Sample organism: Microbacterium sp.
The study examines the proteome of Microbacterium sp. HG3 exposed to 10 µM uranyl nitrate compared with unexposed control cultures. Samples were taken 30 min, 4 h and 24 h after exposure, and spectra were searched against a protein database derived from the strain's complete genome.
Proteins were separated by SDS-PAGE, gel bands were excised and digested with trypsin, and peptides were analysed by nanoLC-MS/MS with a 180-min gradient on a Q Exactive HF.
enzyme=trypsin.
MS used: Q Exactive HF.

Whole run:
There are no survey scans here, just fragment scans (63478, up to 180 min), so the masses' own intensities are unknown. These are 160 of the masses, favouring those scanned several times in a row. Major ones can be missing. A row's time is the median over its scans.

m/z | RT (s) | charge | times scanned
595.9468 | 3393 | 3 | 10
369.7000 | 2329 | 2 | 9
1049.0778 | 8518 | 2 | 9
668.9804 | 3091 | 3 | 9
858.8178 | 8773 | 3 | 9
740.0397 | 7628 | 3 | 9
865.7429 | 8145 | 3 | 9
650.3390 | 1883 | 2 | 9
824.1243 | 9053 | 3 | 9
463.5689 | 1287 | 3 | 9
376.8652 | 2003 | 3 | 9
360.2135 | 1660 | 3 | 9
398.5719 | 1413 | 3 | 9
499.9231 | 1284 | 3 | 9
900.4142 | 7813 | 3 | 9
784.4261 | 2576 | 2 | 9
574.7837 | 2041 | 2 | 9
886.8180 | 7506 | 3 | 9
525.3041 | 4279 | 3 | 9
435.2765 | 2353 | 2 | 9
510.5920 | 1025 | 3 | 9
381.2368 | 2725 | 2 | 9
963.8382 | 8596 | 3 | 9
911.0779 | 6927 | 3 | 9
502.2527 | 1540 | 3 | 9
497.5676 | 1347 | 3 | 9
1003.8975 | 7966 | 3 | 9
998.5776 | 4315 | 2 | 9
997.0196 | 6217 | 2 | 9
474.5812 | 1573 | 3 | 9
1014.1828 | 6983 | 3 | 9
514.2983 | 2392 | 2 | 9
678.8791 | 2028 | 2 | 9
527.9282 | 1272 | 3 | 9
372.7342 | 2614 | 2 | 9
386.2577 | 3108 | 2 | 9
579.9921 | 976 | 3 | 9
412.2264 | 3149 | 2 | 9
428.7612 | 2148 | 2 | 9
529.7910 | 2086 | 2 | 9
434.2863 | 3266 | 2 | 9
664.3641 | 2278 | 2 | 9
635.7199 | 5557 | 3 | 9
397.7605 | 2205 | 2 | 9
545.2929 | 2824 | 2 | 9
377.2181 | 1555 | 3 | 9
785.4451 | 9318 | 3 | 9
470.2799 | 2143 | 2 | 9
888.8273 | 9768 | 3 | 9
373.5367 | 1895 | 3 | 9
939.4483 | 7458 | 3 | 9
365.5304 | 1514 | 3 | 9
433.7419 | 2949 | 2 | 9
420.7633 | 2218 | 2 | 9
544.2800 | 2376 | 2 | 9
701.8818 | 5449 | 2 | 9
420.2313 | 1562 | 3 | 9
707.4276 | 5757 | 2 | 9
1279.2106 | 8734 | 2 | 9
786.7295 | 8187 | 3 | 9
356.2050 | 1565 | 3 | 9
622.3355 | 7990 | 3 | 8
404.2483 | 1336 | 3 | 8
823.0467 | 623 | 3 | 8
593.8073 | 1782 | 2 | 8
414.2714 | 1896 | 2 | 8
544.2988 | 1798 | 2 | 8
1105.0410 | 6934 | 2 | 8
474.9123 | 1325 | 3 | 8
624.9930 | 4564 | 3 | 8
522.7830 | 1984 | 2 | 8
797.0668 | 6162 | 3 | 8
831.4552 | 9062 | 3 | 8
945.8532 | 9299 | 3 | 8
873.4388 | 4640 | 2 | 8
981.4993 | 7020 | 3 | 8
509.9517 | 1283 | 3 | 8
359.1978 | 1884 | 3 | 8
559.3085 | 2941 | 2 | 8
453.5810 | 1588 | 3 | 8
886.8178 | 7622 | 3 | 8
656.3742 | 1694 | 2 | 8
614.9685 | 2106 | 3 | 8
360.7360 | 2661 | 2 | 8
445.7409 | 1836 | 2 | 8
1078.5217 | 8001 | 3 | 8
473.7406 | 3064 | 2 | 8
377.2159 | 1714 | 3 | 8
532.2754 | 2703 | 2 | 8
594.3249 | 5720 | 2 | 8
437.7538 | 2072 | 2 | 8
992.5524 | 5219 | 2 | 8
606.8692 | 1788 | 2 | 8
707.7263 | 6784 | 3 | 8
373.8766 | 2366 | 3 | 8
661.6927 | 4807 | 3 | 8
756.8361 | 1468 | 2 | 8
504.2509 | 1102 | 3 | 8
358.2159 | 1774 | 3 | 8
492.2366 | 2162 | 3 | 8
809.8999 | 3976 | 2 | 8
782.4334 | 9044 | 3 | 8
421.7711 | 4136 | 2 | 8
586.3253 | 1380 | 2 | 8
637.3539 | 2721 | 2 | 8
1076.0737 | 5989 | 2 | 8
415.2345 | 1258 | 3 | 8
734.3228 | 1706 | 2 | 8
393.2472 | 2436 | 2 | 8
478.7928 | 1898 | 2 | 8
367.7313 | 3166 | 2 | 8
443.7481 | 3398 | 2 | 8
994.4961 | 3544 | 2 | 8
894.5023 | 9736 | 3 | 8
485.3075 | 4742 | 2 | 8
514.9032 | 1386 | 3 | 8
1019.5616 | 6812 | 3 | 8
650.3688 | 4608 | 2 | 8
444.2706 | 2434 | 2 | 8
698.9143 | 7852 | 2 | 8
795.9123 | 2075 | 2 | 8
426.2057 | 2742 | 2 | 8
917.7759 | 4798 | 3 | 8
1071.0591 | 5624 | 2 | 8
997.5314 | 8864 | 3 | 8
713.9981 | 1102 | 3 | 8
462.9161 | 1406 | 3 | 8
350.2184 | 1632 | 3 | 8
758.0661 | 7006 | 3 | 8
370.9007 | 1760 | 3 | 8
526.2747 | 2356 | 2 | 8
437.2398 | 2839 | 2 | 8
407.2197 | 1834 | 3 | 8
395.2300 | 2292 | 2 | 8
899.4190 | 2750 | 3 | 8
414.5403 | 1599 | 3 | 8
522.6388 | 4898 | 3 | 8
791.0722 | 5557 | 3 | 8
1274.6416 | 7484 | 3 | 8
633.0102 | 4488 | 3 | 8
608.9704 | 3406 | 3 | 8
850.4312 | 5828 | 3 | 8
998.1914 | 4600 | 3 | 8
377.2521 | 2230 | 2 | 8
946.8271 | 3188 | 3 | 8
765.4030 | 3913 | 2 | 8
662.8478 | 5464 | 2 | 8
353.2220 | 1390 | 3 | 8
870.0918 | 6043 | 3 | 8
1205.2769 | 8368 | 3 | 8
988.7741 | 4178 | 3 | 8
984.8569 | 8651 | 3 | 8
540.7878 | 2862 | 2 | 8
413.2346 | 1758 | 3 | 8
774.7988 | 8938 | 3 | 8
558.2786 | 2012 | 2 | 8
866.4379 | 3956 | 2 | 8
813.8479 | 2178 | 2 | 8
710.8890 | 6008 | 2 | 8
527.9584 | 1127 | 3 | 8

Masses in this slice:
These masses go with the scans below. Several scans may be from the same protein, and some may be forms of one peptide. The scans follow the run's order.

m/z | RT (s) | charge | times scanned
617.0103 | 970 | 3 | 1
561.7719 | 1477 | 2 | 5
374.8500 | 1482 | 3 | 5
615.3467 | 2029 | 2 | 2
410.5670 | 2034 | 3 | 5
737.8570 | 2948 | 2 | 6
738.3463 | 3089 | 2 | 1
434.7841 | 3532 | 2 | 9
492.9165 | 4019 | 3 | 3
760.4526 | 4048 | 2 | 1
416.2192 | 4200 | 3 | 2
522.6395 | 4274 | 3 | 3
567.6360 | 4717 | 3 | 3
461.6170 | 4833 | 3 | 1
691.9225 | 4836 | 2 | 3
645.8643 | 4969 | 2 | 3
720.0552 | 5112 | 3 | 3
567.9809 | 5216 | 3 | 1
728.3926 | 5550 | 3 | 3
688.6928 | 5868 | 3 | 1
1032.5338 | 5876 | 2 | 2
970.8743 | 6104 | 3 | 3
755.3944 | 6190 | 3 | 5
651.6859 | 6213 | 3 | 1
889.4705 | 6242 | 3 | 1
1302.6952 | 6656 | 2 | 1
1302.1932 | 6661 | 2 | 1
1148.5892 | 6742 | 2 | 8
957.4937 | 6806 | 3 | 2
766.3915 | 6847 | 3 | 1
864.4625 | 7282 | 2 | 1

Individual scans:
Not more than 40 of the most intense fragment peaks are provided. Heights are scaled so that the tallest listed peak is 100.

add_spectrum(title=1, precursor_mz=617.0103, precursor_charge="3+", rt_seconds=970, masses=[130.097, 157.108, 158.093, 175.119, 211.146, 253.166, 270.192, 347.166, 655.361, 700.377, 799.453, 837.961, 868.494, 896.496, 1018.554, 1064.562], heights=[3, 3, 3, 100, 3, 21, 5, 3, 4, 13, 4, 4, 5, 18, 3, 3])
Assignments: y1 = 175.119, b2-17 = 253.166, b9 = 896.496, y6-17 = 700.377, b2 = 270.192, b16(2+) = 837.961, y7-17 = 799.453, b6 = 655.361, y10-17 = 1064.562, y3 = 347.166, y1-17 = 158.093, y1-18 = 157.108
Proposed peptide: LREGQAIGAHVTLRGDR
Estimated confidence: 0.90
From: 50S ribosomal protein L5 (rplE, A0ACD4B3S2, Microbacterium maritypicum)

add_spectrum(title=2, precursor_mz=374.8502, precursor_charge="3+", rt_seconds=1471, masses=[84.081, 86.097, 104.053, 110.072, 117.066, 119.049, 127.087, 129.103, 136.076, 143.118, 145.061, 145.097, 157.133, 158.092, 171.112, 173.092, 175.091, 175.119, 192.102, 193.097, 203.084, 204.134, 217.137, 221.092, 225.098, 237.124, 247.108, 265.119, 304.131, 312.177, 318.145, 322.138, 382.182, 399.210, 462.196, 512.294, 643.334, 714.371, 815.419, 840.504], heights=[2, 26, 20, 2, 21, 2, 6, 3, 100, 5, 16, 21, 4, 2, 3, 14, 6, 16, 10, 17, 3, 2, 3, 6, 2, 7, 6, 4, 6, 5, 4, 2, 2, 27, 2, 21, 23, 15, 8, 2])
Assignments: Y immonium = 136.076, y3 = 399.210, L/I immonium = 86.097, y5 = 643.334, y4 = 512.294, a2 = 117.066, internal-TA-28 = 145.097, M immonium = 104.053, internal-GY-28 = 193.097, y1 = 175.119, b2 = 145.061, y6 = 714.371, internal-TA = 173.092, y7 = 815.419, internal-YT-28 = 237.124, internal-YT-18 = 247.108, internal-TAM = 304.131, internal-AM-28 = 175.091, internal-GY = 221.092, y2 = 312.177, internal-YT = 265.119, internal-AM = 203.084, internal-GYT = 322.138, y3-17 = 382.182, H immonium = 110.072, internal-SH = 225.098, y1-17 = 158.092, b5-18 = 462.196
Proposed peptide: SGYTAMLSHR
Estimated confidence: 0.99
From: Phosphopyruvate hydratase (eno, A0ACD4B373, Microbacterium maritypicum)

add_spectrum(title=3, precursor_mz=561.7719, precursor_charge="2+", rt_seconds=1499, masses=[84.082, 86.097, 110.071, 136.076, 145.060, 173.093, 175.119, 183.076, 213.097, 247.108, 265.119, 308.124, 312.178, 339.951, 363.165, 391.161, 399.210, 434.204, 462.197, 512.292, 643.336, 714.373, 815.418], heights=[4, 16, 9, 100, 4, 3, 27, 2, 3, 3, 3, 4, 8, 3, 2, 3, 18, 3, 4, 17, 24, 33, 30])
Same neutral mass as scan 2, at another charge and at about the same time. The peaks in common include scan 2's b2, y1, y2, y3, y4, y5, y6 and y7.
Assignments: Y immonium = 136.076, y6 = 714.373, y7 = 815.418, y1 = 175.119, y5 = 643.336, y3 = 399.210, y4 = 512.292, L/I immonium = 86.097, H immonium = 110.071, y2 = 312.178, b2 = 145.060, b5-18 = 462.197, b3 = 308.124, internal-YT = 265.119, b4-18 = 391.161, internal-TA = 173.093, internal-YT-18 = 247.108
Proposed peptide: SGYTAMLSHR
Estimated confidence: 0.99
From: Phosphopyruvate hydratase (eno, A0ACD4B373, Microbacterium maritypicum)

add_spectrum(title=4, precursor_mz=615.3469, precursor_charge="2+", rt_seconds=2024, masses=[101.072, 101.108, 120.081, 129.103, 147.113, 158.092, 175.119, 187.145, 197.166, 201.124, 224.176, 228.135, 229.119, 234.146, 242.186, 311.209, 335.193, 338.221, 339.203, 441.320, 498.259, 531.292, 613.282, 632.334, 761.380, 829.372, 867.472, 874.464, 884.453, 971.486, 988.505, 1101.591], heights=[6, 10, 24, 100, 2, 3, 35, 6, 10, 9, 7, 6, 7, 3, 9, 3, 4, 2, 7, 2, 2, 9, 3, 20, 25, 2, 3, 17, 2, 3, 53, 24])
Assignments: y9 = 988.505, y1 = 175.119, y7 = 761.380, y10 = 1101.591, y6 = 632.334, y8 = 874.464, a1 = 101.108, b2 = 242.186, y5 = 531.292, b3-17 = 339.203, b2-18 = 224.176, internal-LN = 228.135, y9-17 = 971.486, y1-17 = 158.092, b3-18 = 338.221
Proposed peptide: KLNLETGLADR
Estimated confidence: 0.99
From: Electron transfer flavoprotein subunit beta (fixA, A0A4Y4BAF0, Microbacterium maritypicum)

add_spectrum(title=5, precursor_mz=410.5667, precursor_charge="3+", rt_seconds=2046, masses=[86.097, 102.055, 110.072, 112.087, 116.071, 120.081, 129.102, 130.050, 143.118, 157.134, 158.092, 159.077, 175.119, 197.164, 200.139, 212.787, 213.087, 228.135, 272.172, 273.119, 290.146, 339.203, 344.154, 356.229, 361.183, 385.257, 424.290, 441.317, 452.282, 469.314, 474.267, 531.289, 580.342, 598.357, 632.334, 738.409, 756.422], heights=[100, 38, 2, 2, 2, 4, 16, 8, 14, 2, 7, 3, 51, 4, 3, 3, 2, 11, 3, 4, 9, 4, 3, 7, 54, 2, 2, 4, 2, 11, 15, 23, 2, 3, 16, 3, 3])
The same neutral mass as scan 4, in a different charge state and at about the same time. The peaks in common include scan 4's y1, y5 and y6.
Assignments: L/I immonium = 86.097, y3 = 361.183, y1 = 175.119, E immonium = 102.055, y5 = 531.289, y6 = 632.334, y4 = 474.267, internal-LN = 228.135, b4 = 469.314, y2 = 290.146, b3 = 356.229, y1-17 = 158.092, b3-17 = 339.203, y2-17 = 273.119, a4 = 441.317, y3-17 = 344.154, internal-LN-28 = 200.139, b7 = 756.422, b5 = 598.357, internal-TG = 159.077, b7-18 = 738.409, b4-17 = 452.282, R-17 immonium = 112.087, b5-18 = 580.342
Proposed peptide: KLNLETGLADR
Estimated confidence: 0.99
From: Electron transfer flavoprotein subunit beta (fixA, A0A4Y4BAF0, Microbacterium maritypicum)

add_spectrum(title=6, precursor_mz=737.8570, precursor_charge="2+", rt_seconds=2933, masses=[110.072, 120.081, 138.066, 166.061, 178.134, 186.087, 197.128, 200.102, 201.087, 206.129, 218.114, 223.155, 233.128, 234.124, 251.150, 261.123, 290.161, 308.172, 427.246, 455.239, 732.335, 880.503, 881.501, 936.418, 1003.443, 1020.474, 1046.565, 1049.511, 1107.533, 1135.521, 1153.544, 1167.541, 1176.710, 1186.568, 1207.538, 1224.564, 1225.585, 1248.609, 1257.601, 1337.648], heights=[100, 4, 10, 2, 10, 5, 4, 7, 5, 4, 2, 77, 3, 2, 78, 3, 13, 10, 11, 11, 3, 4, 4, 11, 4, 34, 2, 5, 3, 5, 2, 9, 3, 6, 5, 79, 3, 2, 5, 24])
Assignments: H immonium = 110.072, y11 = 1224.564, b2 = 251.150, a2 = 223.155, y9 = 1020.474, y12 = 1337.648, b3-18 = 290.161, b4 = 455.239, a4 = 427.246, b3 = 308.172, y10 = 1167.541, y2-18 = 200.102, b10 = 1186.568, y2-17 = 201.087, y11-17 = 1207.538, b11 = 1257.601, F immonium = 120.081, y9-17 = 1003.443, internal-PFRSED = 732.335, y2 = 218.114
Proposed peptide: HLGFPFRSEDAQA
Estimated confidence: 0.99
From: 50S ribosomal protein L5 (rplE, A0ACD4B3S2, Microbacterium maritypicum)

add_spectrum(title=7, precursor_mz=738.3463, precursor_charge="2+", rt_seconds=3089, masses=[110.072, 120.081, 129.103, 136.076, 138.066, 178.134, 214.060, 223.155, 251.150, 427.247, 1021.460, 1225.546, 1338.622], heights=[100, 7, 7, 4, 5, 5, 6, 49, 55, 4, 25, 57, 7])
Compared with scan 6, the neutral mass is about 0.98 Da heavier. The peaks in common include that scan's b2. Moved by the same mass: that scan's y9 to 1021.460, y11 to 1225.546, y12 to 1338.622.
Assignments: H immonium = 110.072, y11 = 1225.546, b2 = 251.150, a2 = 223.155, y9 = 1021.460, y12 = 1338.622, F immonium = 120.081
Proposed peptide: HLGFPFRSEDAQ(deam)A
Estimated confidence: 0.70
From: 50S ribosomal protein L5 (rplE, A0ACD4B3S2, Microbacterium maritypicum), if the peptide is right

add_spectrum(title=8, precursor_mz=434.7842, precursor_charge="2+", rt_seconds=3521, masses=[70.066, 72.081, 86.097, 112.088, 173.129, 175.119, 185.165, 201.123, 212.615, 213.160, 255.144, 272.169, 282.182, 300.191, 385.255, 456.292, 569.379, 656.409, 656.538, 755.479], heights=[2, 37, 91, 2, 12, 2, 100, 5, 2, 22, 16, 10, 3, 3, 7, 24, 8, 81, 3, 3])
Assignments: a2 = 185.165, L/I immonium = 86.097, y6 = 656.409, V immonium = 72.081, y4 = 456.292, b2 = 213.160, y2-17 = 255.144, internal-SL-28 = 173.129, y2 = 272.169, y5 = 569.379, y3 = 385.255, internal-SL = 201.123, b3-18 = 282.182, b3 = 300.191, y7 = 755.479, P immonium = 70.066, y1 = 175.119, R-17 immonium = 112.088
Proposed peptide: LVSLALPR
Estimated confidence: 0.99
From: 50S ribosomal protein L5 (rplE, A0ACD4B3S2, Microbacterium maritypicum)

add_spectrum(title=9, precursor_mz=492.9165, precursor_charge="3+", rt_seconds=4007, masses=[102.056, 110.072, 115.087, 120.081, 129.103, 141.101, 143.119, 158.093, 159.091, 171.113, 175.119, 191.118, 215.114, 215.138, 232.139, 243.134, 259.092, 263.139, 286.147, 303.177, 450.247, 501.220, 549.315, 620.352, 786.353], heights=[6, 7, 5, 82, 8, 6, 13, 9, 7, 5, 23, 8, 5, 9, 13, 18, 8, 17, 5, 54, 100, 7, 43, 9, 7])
Assignments: y4 = 450.247, F immonium = 120.081, y3 = 303.177, y5 = 549.315, y1 = 175.119, b2 = 243.134, y2 = 232.139, internal-LG-28 = 143.119, y6 = 620.352, a2 = 215.138, y1-17 = 158.093, internal-EE = 259.092, b7 = 786.353, b4 = 501.220, E immonium = 102.056, internal-LG = 171.113, y2-17 = 215.114
Proposed peptide: IEEELGDAAVFAGR
Estimated confidence: 0.99
From: Phosphopyruvate hydratase (eno, A0ACD4B373, Microbacterium maritypicum)

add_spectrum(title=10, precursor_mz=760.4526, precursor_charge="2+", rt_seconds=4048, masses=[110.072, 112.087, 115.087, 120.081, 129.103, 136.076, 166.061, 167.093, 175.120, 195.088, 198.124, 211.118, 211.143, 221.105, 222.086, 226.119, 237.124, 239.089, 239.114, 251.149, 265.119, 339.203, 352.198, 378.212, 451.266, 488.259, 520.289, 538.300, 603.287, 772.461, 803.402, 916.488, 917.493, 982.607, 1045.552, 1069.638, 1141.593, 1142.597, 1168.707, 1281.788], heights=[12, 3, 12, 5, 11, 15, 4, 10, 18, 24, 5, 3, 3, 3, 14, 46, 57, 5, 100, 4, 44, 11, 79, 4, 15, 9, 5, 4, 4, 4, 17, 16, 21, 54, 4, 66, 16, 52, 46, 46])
Assignments: b2 = 239.114, b3 = 352.198, y11 = 1069.638, y10 = 982.607, y13 = 1281.788, y12 = 1168.707, y1 = 175.120, b4 = 451.266, H immonium = 110.072, b5-18 = 520.289, internal-HL = 251.149, y8 = 772.461, b5 = 538.300, b2-18 = 221.105, R-17 immonium = 112.087, a2 = 211.118, internal-PL = 211.143
Proposed peptide: THLVSPLVAAATAIR
Estimated confidence: 0.90
From: 3-isopropylmalate dehydratase large subunit (leuC, A0ACD4B1P6, Microbacterium maritypicum)
Looks chimeric with: TYLPQLSLDNAQR [z=2] - b2 = 265.119, y4 = 488.259, y5 = 603.287, y7 = 803.402, y8 = 916.488, y10 = 1141.593

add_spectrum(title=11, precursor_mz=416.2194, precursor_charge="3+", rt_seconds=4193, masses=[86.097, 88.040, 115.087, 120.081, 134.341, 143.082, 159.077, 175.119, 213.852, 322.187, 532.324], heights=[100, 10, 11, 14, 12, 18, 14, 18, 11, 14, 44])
Assignments: L/I immonium = 86.097, y4 = 532.324, y1 = 175.119, b2 = 143.082, F immonium = 120.081, internal-SA = 159.077, y2 = 322.187, a2 = 115.087, D immonium = 88.040
Proposed peptide: AAADSADLPLFR
Estimated confidence: 0.90
From: Phosphopyruvate hydratase (eno, A0ACD4B373, Microbacterium maritypicum)

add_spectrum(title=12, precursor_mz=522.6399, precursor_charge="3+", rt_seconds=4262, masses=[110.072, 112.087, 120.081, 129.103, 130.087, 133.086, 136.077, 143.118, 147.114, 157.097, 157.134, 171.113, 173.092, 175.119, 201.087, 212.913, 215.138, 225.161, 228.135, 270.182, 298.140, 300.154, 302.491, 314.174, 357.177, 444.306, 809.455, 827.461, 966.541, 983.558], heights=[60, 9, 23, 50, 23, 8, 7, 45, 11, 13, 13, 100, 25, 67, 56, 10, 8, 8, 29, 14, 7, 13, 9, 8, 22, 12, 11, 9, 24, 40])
Assignments: b2 = 171.113, y1 = 175.119, internal-AE = 201.087, internal-GV-28 = 129.103, a2 = 143.118, y8 = 983.558, internal-GVA = 228.135, internal-AE-28 = 173.092, y8-17 = 966.541, internal-GVAE = 357.177, b3 = 270.182, internal-VAE = 300.154, internal-GV = 157.097, y3 = 444.306, R-17 immonium = 112.087, internal-AEI = 314.174, internal-PEA = 298.140
Proposed peptide: IGVAEIPEALELRR
Estimated confidence: 0.80
Not ruled out: LGVAEIPEALELRR (0.10)
The sequence fits with Ile and with Leu.
From: Alanine racemase (alr_2, A0A4Y4B844, Microbacterium maritypicum)

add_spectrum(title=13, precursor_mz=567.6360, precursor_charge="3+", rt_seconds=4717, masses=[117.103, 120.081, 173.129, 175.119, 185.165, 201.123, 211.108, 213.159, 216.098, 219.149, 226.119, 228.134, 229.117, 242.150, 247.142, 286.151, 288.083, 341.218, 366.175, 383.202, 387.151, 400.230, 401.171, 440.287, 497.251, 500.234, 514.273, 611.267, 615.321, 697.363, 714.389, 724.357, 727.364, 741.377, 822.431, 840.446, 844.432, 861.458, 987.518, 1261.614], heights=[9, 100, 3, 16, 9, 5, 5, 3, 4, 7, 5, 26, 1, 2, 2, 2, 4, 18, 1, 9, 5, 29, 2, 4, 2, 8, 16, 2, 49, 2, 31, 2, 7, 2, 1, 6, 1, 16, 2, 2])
Assignments: F immonium = 120.081, y5 = 615.321, y6 = 714.389, y3 = 400.230, b2 = 228.134, b3 = 341.218, y4 = 514.273, y1 = 175.119, y7 = 861.458, y3-17 = 383.202, internal-LV-28 = 185.165, b7 = 727.364, internal-FV-28 = 219.149, b8 = 840.446, internal-PQ = 226.119, internal-VT = 201.123, b2-17 = 211.108, internal-VGDD = 387.151, internal-GDD = 288.083, internal-TN = 216.098, b4 = 440.287, internal-VT-28 = 173.129, internal-LV = 213.159, y11 = 1261.614, y4-17 = 497.251, b9 = 987.518, y6-17 = 697.363, y2-17 = 286.151, internal-QL = 242.150, internal-FV = 247.142, internal-DL = 229.117, y7-17 = 844.432, b8-18 = 822.431
Proposed peptide: VQLVGDDLFVTNPQR
Estimated confidence: 0.99
From: Phosphopyruvate hydratase (eno, A0ACD4B373, Microbacterium maritypicum)

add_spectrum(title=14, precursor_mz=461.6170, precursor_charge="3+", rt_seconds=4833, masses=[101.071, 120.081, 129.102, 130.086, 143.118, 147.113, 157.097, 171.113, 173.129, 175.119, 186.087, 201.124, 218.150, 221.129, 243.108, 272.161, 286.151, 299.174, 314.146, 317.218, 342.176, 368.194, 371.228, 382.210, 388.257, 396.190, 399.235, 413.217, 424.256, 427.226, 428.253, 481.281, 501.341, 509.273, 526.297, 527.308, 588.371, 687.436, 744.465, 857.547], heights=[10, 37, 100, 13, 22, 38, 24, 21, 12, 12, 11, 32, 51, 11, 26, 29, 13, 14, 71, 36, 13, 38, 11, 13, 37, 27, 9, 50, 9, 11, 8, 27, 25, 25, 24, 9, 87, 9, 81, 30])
Assignments: a2 = 129.102, y6 = 588.371, y8 = 744.465, internal-GANA = 314.146, y2 = 218.150, b5 = 413.217, y1 = 147.113, y4 = 388.257, y3 = 317.218, y2-17 = 201.124, y9 = 857.547, internal-SLA = 272.161, b5-17 = 396.190, internal-GAN = 243.108, y5 = 501.341, b6-17 = 509.273, b6 = 526.297, b2 = 157.097, internal-LG-28 = 143.118, internal-LG = 171.113, internal-NAI = 299.174, b4 = 342.176, y1-17 = 130.086, internal-AN = 186.087, y4-17 = 371.228, y7 = 687.436
Proposed peptide: VGANAILGVSLAVAK
Estimated confidence: 0.99
From: Phosphopyruvate hydratase (eno, A0ACD4B373, Microbacterium maritypicum)

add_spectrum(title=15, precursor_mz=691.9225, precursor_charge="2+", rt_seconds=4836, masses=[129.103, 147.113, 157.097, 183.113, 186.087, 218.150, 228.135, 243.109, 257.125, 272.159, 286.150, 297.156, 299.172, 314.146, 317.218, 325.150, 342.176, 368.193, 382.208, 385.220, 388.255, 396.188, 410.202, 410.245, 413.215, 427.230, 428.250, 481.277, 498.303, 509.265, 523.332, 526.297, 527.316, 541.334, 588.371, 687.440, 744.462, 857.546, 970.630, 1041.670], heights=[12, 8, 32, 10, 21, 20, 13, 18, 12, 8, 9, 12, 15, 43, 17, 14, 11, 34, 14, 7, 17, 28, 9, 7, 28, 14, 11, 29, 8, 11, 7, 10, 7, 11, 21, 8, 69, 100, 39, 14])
The same neutral mass as scan 14, at another charge and at about the same time. The peaks in common include scan 14's y1, y2, y3, y4, y6, y7, y8 and y9.
Assignments: y9 = 857.546, y8 = 744.462, internal-GANA = 314.146, y10 = 970.630, b2 = 157.097, b5-17 = 396.188, b5 = 413.215, internal-AN = 186.087, y6 = 588.371, y2 = 218.150, internal-GAN = 243.109, y4 = 388.255, y3 = 317.218, internal-NAI = 299.172, y11 = 1041.670, b4-17 = 325.150, b3 = 228.135, internal-ANA = 257.125, a2 = 129.103, b4 = 342.176, b6 = 526.297, internal-SLA = 272.159, a6 = 498.303, y1 = 147.113, y7 = 687.440, a5 = 385.220
Proposed peptide: VGANAILGVSLAVAK
Estimated confidence: 0.99
From: Phosphopyruvate hydratase (eno, A0ACD4B373, Microbacterium maritypicum)

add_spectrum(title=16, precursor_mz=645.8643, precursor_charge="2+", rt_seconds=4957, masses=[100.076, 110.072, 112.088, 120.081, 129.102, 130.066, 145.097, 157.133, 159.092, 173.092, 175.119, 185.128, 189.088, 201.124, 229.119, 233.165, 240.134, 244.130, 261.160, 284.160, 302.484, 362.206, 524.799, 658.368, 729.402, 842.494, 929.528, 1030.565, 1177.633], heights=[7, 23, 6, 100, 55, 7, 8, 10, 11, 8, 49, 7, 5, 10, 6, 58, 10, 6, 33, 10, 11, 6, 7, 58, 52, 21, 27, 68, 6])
Assignments: F immonium = 120.081, y9 = 1030.565, a2 = 233.165, y5 = 658.368, y6 = 729.402, y1 = 175.119, b2 = 261.160, y8 = 929.528, y7 = 842.494, W immonium = 159.092, internal-LA-28 = 157.133, internal-SL = 201.124, internal-LA = 185.128, y10 = 1177.633, R-17 immonium = 112.088, b3 = 362.206, internal-TS = 189.088
Proposed peptide: IFTSLAPVWTR
Estimated confidence: 0.99
From: Acyl-CoA/acyl-ACP dehydrogenase (PWF71_12185, A0AAJ5SKD5, Microbacterium maritypicum)

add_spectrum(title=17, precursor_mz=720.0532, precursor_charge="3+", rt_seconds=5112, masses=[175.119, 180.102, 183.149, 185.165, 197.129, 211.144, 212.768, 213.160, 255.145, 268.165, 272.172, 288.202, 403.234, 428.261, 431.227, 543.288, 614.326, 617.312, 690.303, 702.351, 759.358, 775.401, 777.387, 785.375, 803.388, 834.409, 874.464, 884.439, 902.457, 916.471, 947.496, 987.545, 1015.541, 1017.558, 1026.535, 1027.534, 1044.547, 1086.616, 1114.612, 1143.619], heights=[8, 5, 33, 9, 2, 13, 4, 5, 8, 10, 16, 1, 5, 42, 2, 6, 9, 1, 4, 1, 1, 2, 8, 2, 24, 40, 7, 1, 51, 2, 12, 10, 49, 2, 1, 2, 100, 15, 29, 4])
Assignments: y10 = 1044.547, b8 = 902.457, b9 = 1015.541, y4 = 428.261, y8 = 834.409, internal-PL-28 = 183.149, b10 = 1114.612, b7 = 803.388, y2 = 272.172, a10 = 1086.616, internal-PL = 211.144, y9 = 947.496, internal-PLG = 268.165, a9 = 987.545, y6 = 614.326, internal-LV-28 = 185.165, y7 = 777.387, y2-17 = 255.145, y1 = 175.119, a8 = 874.464, y5 = 543.288, internal-LV = 213.160, y11 = 1143.619, b6 = 690.303, internal-VP = 197.129, internal-PLGY = 431.227, b7-18 = 785.375, b8-18 = 884.439, y10-18 = 1026.535
Proposed peptide: TDRDTTLVLVPLGYADGVPR
Estimated confidence: 0.99
From: Alanine racemase (alr_2, A0A4Y4B844, Microbacterium maritypicum)

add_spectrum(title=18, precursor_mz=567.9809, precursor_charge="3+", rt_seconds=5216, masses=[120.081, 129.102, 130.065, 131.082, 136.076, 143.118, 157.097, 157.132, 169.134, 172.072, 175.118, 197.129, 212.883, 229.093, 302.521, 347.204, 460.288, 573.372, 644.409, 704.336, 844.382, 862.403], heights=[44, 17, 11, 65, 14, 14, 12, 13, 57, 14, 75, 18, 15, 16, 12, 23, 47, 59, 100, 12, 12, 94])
Assignments: y6 = 644.409, b8 = 862.403, y1 = 175.118, a2 = 131.082, y5 = 573.372, internal-PV-28 = 169.134, y4 = 460.288, F immonium = 120.081, y3 = 347.204, internal-PV = 197.129
Proposed peptide: SAGFRDLDPVAILTAR
Estimated confidence: 0.90

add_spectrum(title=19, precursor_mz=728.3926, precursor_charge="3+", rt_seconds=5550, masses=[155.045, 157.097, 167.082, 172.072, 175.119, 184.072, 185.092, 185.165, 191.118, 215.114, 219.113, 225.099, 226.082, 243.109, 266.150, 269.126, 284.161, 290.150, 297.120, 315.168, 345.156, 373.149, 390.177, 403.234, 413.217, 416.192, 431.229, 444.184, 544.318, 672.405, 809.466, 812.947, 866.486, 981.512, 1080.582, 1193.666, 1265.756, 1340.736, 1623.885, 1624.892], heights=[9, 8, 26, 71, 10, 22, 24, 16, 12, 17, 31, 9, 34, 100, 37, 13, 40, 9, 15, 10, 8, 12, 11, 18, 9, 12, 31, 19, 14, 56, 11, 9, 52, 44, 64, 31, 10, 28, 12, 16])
Assignments: b3 = 243.109, b2 = 172.072, y10 = 1080.582, y6 = 672.405, y8 = 866.486, y9 = 981.512, internal-VPS = 284.161, internal-VPS-18 = 266.150, b3-17 = 226.082, internal-AF = 219.113, internal-PSVF = 431.229, y11 = 1193.666, y12 = 1340.736, internal-PS-18 = 167.082, internal-PS = 185.092, b5-17 = 444.184, a3 = 215.114, y15 13C = 1624.892, internal-PSVFI = 544.318, internal-AF-28 = 191.118, y15 = 1623.885, b4-17 = 373.149, y7 = 809.466, b4 = 390.177, y1 = 175.119, b3-18 = 225.099, b2-17 = 155.045, internal-AFA = 290.150, internal-PS-28 = 157.097
Proposed peptide: NGAFAVPSVFIVDGHPLSSLR
Estimated confidence: 0.99

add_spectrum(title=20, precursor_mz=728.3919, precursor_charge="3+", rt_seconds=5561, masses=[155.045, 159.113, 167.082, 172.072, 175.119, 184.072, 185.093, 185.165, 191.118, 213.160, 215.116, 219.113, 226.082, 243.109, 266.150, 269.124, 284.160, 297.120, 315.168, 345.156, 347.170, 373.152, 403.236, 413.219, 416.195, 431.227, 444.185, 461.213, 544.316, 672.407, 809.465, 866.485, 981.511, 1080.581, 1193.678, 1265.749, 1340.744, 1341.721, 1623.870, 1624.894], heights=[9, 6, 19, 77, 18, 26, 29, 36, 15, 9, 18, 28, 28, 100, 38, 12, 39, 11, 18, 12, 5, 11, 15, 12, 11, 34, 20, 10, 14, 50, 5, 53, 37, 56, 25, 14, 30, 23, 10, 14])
Same precursor as scan 19 and at about the same time. The peaks in common include scan 19's y6, y7, y8, y9, y10, y11, y12 and y15.
Assignments: b3 = 243.109, b2 = 172.072, y10 = 1080.581, y8 = 866.485, y6 = 672.407, internal-VPS = 284.160, internal-VPS-18 = 266.150, y9 = 981.511, internal-IV-28 = 185.165, internal-PSVF = 431.227, y12 = 1340.744, internal-PS = 185.093, b3-17 = 226.082, internal-AF = 219.113, y11 = 1193.678, b5-17 = 444.185, internal-PS-18 = 167.082, y1 = 175.119, a3 = 215.116, internal-AF-28 = 191.118, internal-PSVFI = 544.316, b4-17 = 373.152, b5 = 461.213, y15 = 1623.870, internal-IV = 213.160, b2-17 = 155.045, y7 = 809.465, internal-GAFA = 347.170
Proposed peptide: NGAFAVPSVFIVDGHPLSSLR
Estimated confidence: 0.99

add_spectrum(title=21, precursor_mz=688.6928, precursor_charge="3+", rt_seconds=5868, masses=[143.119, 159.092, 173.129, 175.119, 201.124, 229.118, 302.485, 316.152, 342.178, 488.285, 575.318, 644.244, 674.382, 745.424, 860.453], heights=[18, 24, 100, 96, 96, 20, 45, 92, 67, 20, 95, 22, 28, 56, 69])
Assignments: internal-SL-28 = 173.129, internal-SL = 201.124, y1 = 175.119, y5 = 575.318, y8 = 860.453, b3 = 342.178, y7 = 745.424, y6 = 674.382, y4 = 488.285
Proposed peptide: VNQIGTLTETFDAVSLAQ(deam)R
Estimated confidence: 0.85
From: Phosphopyruvate hydratase (eno, A0ACD4B373, Microbacterium maritypicum)

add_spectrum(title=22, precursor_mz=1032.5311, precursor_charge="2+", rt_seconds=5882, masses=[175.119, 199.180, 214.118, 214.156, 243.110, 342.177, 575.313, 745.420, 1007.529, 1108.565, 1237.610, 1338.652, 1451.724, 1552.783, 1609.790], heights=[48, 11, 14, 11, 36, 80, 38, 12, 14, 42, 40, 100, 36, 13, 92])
The same neutral mass as scan 21, in a different charge state and at about the same time. The peaks in common include that scan's b3, y1, y5 and y7.
Assignments: y12 = 1338.652, y15 = 1609.790, b3 = 342.177, y1 = 175.119, y10 = 1108.565, y11 = 1237.610, y5 = 575.313, internal-NQ = 243.110, y13 = 1451.724, b2 = 214.118, y14 = 1552.783, y7 = 745.420
Proposed peptide: VNQIGTLTETFDAVSLAQ(deam)R
Estimated confidence: 0.95
From: Phosphopyruvate hydratase (eno, A0ACD4B373, Microbacterium maritypicum)

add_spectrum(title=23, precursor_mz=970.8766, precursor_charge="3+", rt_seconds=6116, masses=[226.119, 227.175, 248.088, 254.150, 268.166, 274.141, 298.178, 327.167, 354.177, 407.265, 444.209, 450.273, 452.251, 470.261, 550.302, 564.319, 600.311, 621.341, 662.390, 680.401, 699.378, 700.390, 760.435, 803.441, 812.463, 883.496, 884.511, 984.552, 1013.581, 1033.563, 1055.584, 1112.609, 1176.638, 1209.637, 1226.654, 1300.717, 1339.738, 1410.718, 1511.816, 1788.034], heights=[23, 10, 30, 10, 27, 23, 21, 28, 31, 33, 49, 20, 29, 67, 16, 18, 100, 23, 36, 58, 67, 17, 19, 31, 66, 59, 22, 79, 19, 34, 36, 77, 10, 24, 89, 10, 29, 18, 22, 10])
Assignments: y5 = 600.311, y12 = 1226.654, y9 = 984.552, y11 = 1112.609, y6 = 699.378, b5 = 470.261, y7 = 812.463, y8 = 883.496, b7 = 680.401, y4 = 444.209, y10 = 1055.584, b7-18 = 662.390, b11 = 1033.563, internal-PVPI = 407.265, internal-PQGA = 354.177, y2 = 248.088, b5-18 = 452.251, y13 = 1339.738, internal-APV = 268.166, y12-17 = 1209.637, internal-PQ = 226.119, b3 = 274.141, y15 = 1511.816, internal-TPV = 298.178, internal-PQGAPV = 550.302, b14 = 1300.717
Proposed peptide: TATPVPIPQGAPVAVTAINGATAIVRPVND
Estimated confidence: 0.99

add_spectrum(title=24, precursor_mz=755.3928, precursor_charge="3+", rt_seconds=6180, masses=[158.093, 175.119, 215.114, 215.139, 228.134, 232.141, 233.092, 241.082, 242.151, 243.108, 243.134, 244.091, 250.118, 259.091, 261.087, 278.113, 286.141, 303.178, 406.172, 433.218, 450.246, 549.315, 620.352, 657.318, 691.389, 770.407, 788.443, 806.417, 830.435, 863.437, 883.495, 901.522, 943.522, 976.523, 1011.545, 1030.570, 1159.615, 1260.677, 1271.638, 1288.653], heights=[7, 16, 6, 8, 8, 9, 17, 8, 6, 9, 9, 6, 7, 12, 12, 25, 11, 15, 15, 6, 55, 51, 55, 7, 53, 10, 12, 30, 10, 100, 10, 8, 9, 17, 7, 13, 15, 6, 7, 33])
Against scan 9, this peptide measures about 787.43 Da heavier. The peaks in common include that scan's y1, y2, y3, y4, y5 and y6. Moved by the same mass: that scan's b2 to 1030.570 (b8 here), b4 to 1288.653 (b10 here).
Assignments: y9 = 863.437, y4 = 450.246, y6 = 620.352, y7 = 691.389, y5 = 549.315, b10 = 1288.653, y8 = 806.417, b2 = 278.113, y10 = 976.523, y1 = 175.119, y3 = 303.178, b3 = 406.172, b9 = 1159.615, b8 = 1030.570, b2-17 = 261.087, internal-EE = 259.091, b6 = 788.443, internal-LGD = 286.141, internal-IE = 243.134, internal-NQ = 243.108, y2 = 232.141, internal-IE-28 = 215.139, b7 = 901.522, internal-EE-18 = 241.082, y1-17 = 158.093, a2 = 250.118, b10-17 = 1271.638, y4-17 = 433.218, y2-17 = 215.114, internal-GDA = 244.091, internal-QL = 242.151
Proposed peptide: YNQLLRIEEELGDAAVFAGR
Estimated confidence: 0.99
From: Phosphopyruvate hydratase (eno, A0ACD4B373, Microbacterium maritypicum)

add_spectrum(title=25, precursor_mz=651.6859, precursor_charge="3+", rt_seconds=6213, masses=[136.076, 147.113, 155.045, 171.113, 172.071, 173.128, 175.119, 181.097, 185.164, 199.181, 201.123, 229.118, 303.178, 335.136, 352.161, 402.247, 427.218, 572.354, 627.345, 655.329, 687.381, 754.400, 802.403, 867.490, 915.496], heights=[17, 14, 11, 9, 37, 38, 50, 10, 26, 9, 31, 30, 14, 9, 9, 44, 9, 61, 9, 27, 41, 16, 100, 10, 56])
Assignments: y7 = 802.403, y5 = 572.354, y8 = 915.496, y1 = 175.119, y3 = 402.247, y6 = 687.381, internal-TV-28 = 173.128, b2 = 172.071, internal-TV = 201.123, internal-VE = 229.118, internal-PTVEVE = 655.329, y2 = 303.178, b2-17 = 155.045, b4-18 = 352.161, internal-GI = 171.113, internal-PTVE = 427.218
Proposed peptide: GNPTVEVEVLLDDGIVQR
Estimated confidence: 0.90
From: Phosphopyruvate hydratase (eno, A0ACD4B373, Microbacterium maritypicum)

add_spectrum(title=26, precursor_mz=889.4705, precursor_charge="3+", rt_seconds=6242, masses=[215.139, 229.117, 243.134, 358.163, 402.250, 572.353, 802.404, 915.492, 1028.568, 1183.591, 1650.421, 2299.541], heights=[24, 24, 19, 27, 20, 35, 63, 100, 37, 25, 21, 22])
Relative to scan 25, the neutral mass is about 713.35 Da heavier. Recurring here: scan 25's y3, y5, y7 and y8.
Assignments: y8 = 915.492, y7 = 802.404, y9 = 1028.568, y5 = 572.353, internal-EVE = 358.163, a2 = 215.139, internal-LD = 229.117, y3 = 402.250, b2 = 243.134
Proposed peptide: EILDSRGNPTVEVEVLLDDGIVQR
Estimated confidence: 0.90
From: Phosphopyruvate hydratase (eno, A0ACD4B373, Microbacterium maritypicum)

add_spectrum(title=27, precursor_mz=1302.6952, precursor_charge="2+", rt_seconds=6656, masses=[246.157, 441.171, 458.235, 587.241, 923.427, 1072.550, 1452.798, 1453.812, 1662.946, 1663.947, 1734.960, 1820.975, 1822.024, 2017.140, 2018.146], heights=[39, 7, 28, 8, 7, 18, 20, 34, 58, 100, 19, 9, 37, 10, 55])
Assignments: y16 13C = 1663.947, y16 = 1662.946, y20 13C = 2018.146, y2 = 246.157, y14 13C = 1453.812, y4 = 458.235, y14 = 1452.798, y10 = 1072.550, y20 = 2017.140, y18 = 1820.975, b7 = 587.241, b11-18 = 923.427, b6-18 = 441.171
Proposed peptide: GADAGSQPVSAPLPAVISITEALPDAR with an M+1 precursor
Estimated confidence: 0.90
From: Electron transfer flavoprotein subunit beta (fixA, A0A4Y4BAF0, Microbacterium maritypicum)

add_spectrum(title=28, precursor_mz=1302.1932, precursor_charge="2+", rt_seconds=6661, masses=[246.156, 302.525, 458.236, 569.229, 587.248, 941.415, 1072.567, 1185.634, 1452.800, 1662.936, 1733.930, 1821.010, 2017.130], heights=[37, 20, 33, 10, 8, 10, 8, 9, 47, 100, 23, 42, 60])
Assignments: y16 = 1662.936, y20 = 2017.130, y14 = 1452.800, y18 = 1821.010, y2 = 246.156, y4 = 458.236, b7-18 = 569.229, y11 = 1185.634, y10 = 1072.567, b7 = 587.248
Proposed peptide: GADAGSQPVSAPLPAVISITEALPDAR
Estimated confidence: 0.90
From: Electron transfer flavoprotein subunit beta (fixA, A0A4Y4BAF0, Microbacterium maritypicum)

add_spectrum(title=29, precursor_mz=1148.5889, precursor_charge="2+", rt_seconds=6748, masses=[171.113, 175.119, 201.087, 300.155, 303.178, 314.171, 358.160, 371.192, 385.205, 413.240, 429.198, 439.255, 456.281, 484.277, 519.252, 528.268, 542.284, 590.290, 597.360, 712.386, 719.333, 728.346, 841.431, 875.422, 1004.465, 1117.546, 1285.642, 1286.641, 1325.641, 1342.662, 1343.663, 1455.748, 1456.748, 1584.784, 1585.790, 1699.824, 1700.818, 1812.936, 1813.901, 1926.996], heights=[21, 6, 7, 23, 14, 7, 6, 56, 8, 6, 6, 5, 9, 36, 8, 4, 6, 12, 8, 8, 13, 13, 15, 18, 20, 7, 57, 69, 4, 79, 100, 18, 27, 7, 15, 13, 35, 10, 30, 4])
Assignments: y13 13C = 1343.663, y13 = 1342.662, y12 13C = 1286.641, y12 = 1285.642, b4 = 371.192, b5 = 484.277, y14 13C = 1456.748, b3 = 300.155, b2 = 171.113, y9 = 1004.465, y8 = 875.422, y14 = 1455.748, b8 = 841.431, y2 = 303.178, y16 = 1699.824, y6 = 719.333, y5 = 590.290, a5 = 456.281, y4 = 519.252, b6 = 597.360, b7 = 712.386, internal-EAI = 314.171, y15 = 1584.784, y10 = 1117.546, internal-EA = 201.087, y1 = 175.119, internal-VEAI = 413.240, internal-IDE = 358.160, y13-17 = 1325.641
Proposed peptide: AVEAIIDELGPAIEGVEASEQR
Estimated confidence: 0.99
From: Phosphopyruvate hydratase (eno, A0ACD4B373, Microbacterium maritypicum)

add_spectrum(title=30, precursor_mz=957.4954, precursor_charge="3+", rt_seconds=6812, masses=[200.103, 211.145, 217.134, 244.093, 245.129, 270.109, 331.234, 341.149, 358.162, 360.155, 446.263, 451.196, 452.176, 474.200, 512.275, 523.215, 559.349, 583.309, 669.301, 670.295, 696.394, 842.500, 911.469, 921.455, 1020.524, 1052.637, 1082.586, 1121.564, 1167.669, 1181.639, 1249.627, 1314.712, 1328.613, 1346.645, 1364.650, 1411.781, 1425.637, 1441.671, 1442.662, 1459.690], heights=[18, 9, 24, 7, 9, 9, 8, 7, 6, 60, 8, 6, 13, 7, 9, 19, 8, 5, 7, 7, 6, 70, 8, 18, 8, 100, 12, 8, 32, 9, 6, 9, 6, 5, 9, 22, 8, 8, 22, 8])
Assignments: y10 = 1052.637, y8 = 842.500, internal-PFD = 360.155, y11 = 1167.669, internal-PF-28 = 217.134, y13 = 1411.781, b14-17 = 1442.662, b6-17 = 523.215, b2 = 200.103, b5-17 = 452.176, internal-PSVLD = 512.275, internal-GPD = 270.109, y12 = 1314.712, internal-PL = 211.145, internal-PF = 245.129, b14 = 1459.690, b9-17 = 911.469, y3 = 331.234, y5 = 559.349, y4 = 446.263, b14-18 = 1441.671, internal-NPFD = 474.200, b7-17 = 670.295, b7-18 = 669.301, internal-ENP = 341.149, internal-NE = 244.093, b13-17 = 1328.613, b5-18 = 451.196, internal-PSVLDA = 583.309
Proposed peptide: QAGPDAFKLSSNENPFDPLPSVLDALK
Estimated confidence: 0.90

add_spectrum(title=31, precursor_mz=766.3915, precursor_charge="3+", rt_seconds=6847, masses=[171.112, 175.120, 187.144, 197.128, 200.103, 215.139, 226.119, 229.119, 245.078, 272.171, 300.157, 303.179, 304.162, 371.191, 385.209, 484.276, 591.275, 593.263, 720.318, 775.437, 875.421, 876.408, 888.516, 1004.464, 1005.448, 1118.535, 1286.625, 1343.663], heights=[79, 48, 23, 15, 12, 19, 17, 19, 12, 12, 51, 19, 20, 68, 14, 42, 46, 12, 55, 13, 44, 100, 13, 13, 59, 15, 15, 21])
Compared with scan 29, the neutral mass is about 0.99 Da heavier. Shared peaks include scan 29's b2, b3, b4, b5 and y1. Moved by the same mass: scan 29's y2 to 304.162, y5 to 591.275, y6 to 720.318, y8 to 876.408, y9 to 1005.448.
Assignments: y8 = 876.408, b2 = 171.112, b4 = 371.191, y9 = 1005.448, y6 = 720.318, b3 = 300.157, y1 = 175.120, y5 = 591.275, b5 = 484.276, y13 = 1343.663, y2 = 304.162, internal-VE = 229.119, internal-GPA = 226.119, y12 = 1286.625, y10 = 1118.535, internal-DE = 245.078
Proposed peptide: AVEAIIDELGPAIEGVEASEQ(deam)R
Estimated confidence: 0.95
From: Phosphopyruvate hydratase (eno, A0ACD4B373, Microbacterium maritypicum)

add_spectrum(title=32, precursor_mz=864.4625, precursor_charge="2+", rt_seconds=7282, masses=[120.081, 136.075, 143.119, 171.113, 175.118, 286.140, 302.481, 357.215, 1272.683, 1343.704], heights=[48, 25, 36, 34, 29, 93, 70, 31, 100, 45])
Assignments: y11 = 1272.683, b3 = 286.140, y12 = 1343.704, a2 = 143.119, b2 = 171.113, y1 = 175.118
Proposed peptide: AVDVAGELDEILQLSR
Estimated confidence: 0.90
From: Nuclease SbcCD subunit C (PWF71_03675, A0AAJ5VCM9, Microbacterium maritypicum)

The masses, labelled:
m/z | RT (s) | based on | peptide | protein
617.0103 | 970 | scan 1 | LREGQAIGAHVTLRGDR | rplE
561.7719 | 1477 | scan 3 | SGYTAMLSHR | eno
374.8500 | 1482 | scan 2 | SGYTAMLSHR | eno
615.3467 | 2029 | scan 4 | KLNLETGLADR | fixA
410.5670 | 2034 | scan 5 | KLNLETGLADR | fixA
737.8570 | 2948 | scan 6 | HLGFPFRSEDAQA | rplE
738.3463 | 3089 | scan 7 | HLGFPFRSEDAQ(deam)A (uncertain) | rplE, if the peptide is right
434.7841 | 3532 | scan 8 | LVSLALPR | rplE
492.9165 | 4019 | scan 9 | IEEELGDAAVFAGR | eno
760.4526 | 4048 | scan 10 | THLVSPLVAAATAIR | leuC
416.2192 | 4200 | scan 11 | AAADSADLPLFR | eno
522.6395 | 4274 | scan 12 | IGVAEIPEALELRR (I or L uncertain) | Alanine racemase (A0A4Y4B844)
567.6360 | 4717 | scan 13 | VQLVGDDLFVTNPQR | eno
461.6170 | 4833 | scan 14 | VGANAILGVSLAVAK | eno
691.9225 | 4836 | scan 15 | VGANAILGVSLAVAK | eno
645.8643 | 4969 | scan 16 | IFTSLAPVWTR | Acyl-CoA/acyl-ACP dehydrogenase (A0AAJ5SKD5)
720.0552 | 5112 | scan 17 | TDRDTTLVLVPLGYADGVPR | Alanine racemase (A0A4Y4B844)
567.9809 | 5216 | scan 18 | SAGFRDLDPVAILTAR | -
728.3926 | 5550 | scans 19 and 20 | NGAFAVPSVFIVDGHPLSSLR | -
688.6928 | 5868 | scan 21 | VNQIGTLTETFDAVSLAQ(deam)R | eno
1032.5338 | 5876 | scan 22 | VNQIGTLTETFDAVSLAQ(deam)R | eno
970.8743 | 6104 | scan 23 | TATPVPIPQGAPVAVTAINGATAIVRPVND | -
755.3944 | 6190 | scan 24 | YNQLLRIEEELGDAAVFAGR | eno
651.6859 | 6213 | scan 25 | GNPTVEVEVLLDDGIVQR | eno
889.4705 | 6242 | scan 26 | EILDSRGNPTVEVEVLLDDGIVQR | eno
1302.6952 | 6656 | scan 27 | GADAGSQPVSAPLPAVISITEALPDAR with an M+1 precursor | fixA
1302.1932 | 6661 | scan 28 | GADAGSQPVSAPLPAVISITEALPDAR | fixA
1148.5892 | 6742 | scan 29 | AVEAIIDELGPAIEGVEASEQR | eno
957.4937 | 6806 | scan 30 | QAGPDAFKLSSNENPFDPLPSVLDALK | -
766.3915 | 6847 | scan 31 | AVEAIIDELGPAIEGVEASEQ(deam)R | eno
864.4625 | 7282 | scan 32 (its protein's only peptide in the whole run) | AVDVAGELDEILQLSR | Nuclease SbcCD subunit C (A0AAJ5VCM9) (rests on one peptide)

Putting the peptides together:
- Scans 1, 6 and 8: 3 peptides of 50S ribosomal protein L5 (rplE, A0ACD4B3S2, Microbacterium maritypicum). These scans cover residues 91-107, 115-122 and 184-196 of its 196 residues. Scan 7 may belong here too.
- Scans 2, 3, 9, 11, 13, 14, 15, 21, 22, 24, 25, 26, 29 and 31: 10 peptides of Phosphopyruvate hydratase (eno, A0ACD4B373, Microbacterium maritypicum). These scans cover residues 11-34, 67-88, 106-132, 305-319, 336-364 and 399-418 of its 426 residues.
- Scans 4, 5, 27 and 28: 2 peptides of Electron transfer flavoprotein subunit beta (fixA, A0A4Y4BAF0, Microbacterium maritypicum). These scans cover residues 18-28 and 160-186 of its 258 residues.
- Scans 12 and 17: 2 peptides of Alanine racemase (alr_2, A0A4Y4B844, Microbacterium maritypicum). These scans cover residues 58-71 and 268-287 of its 368 residues.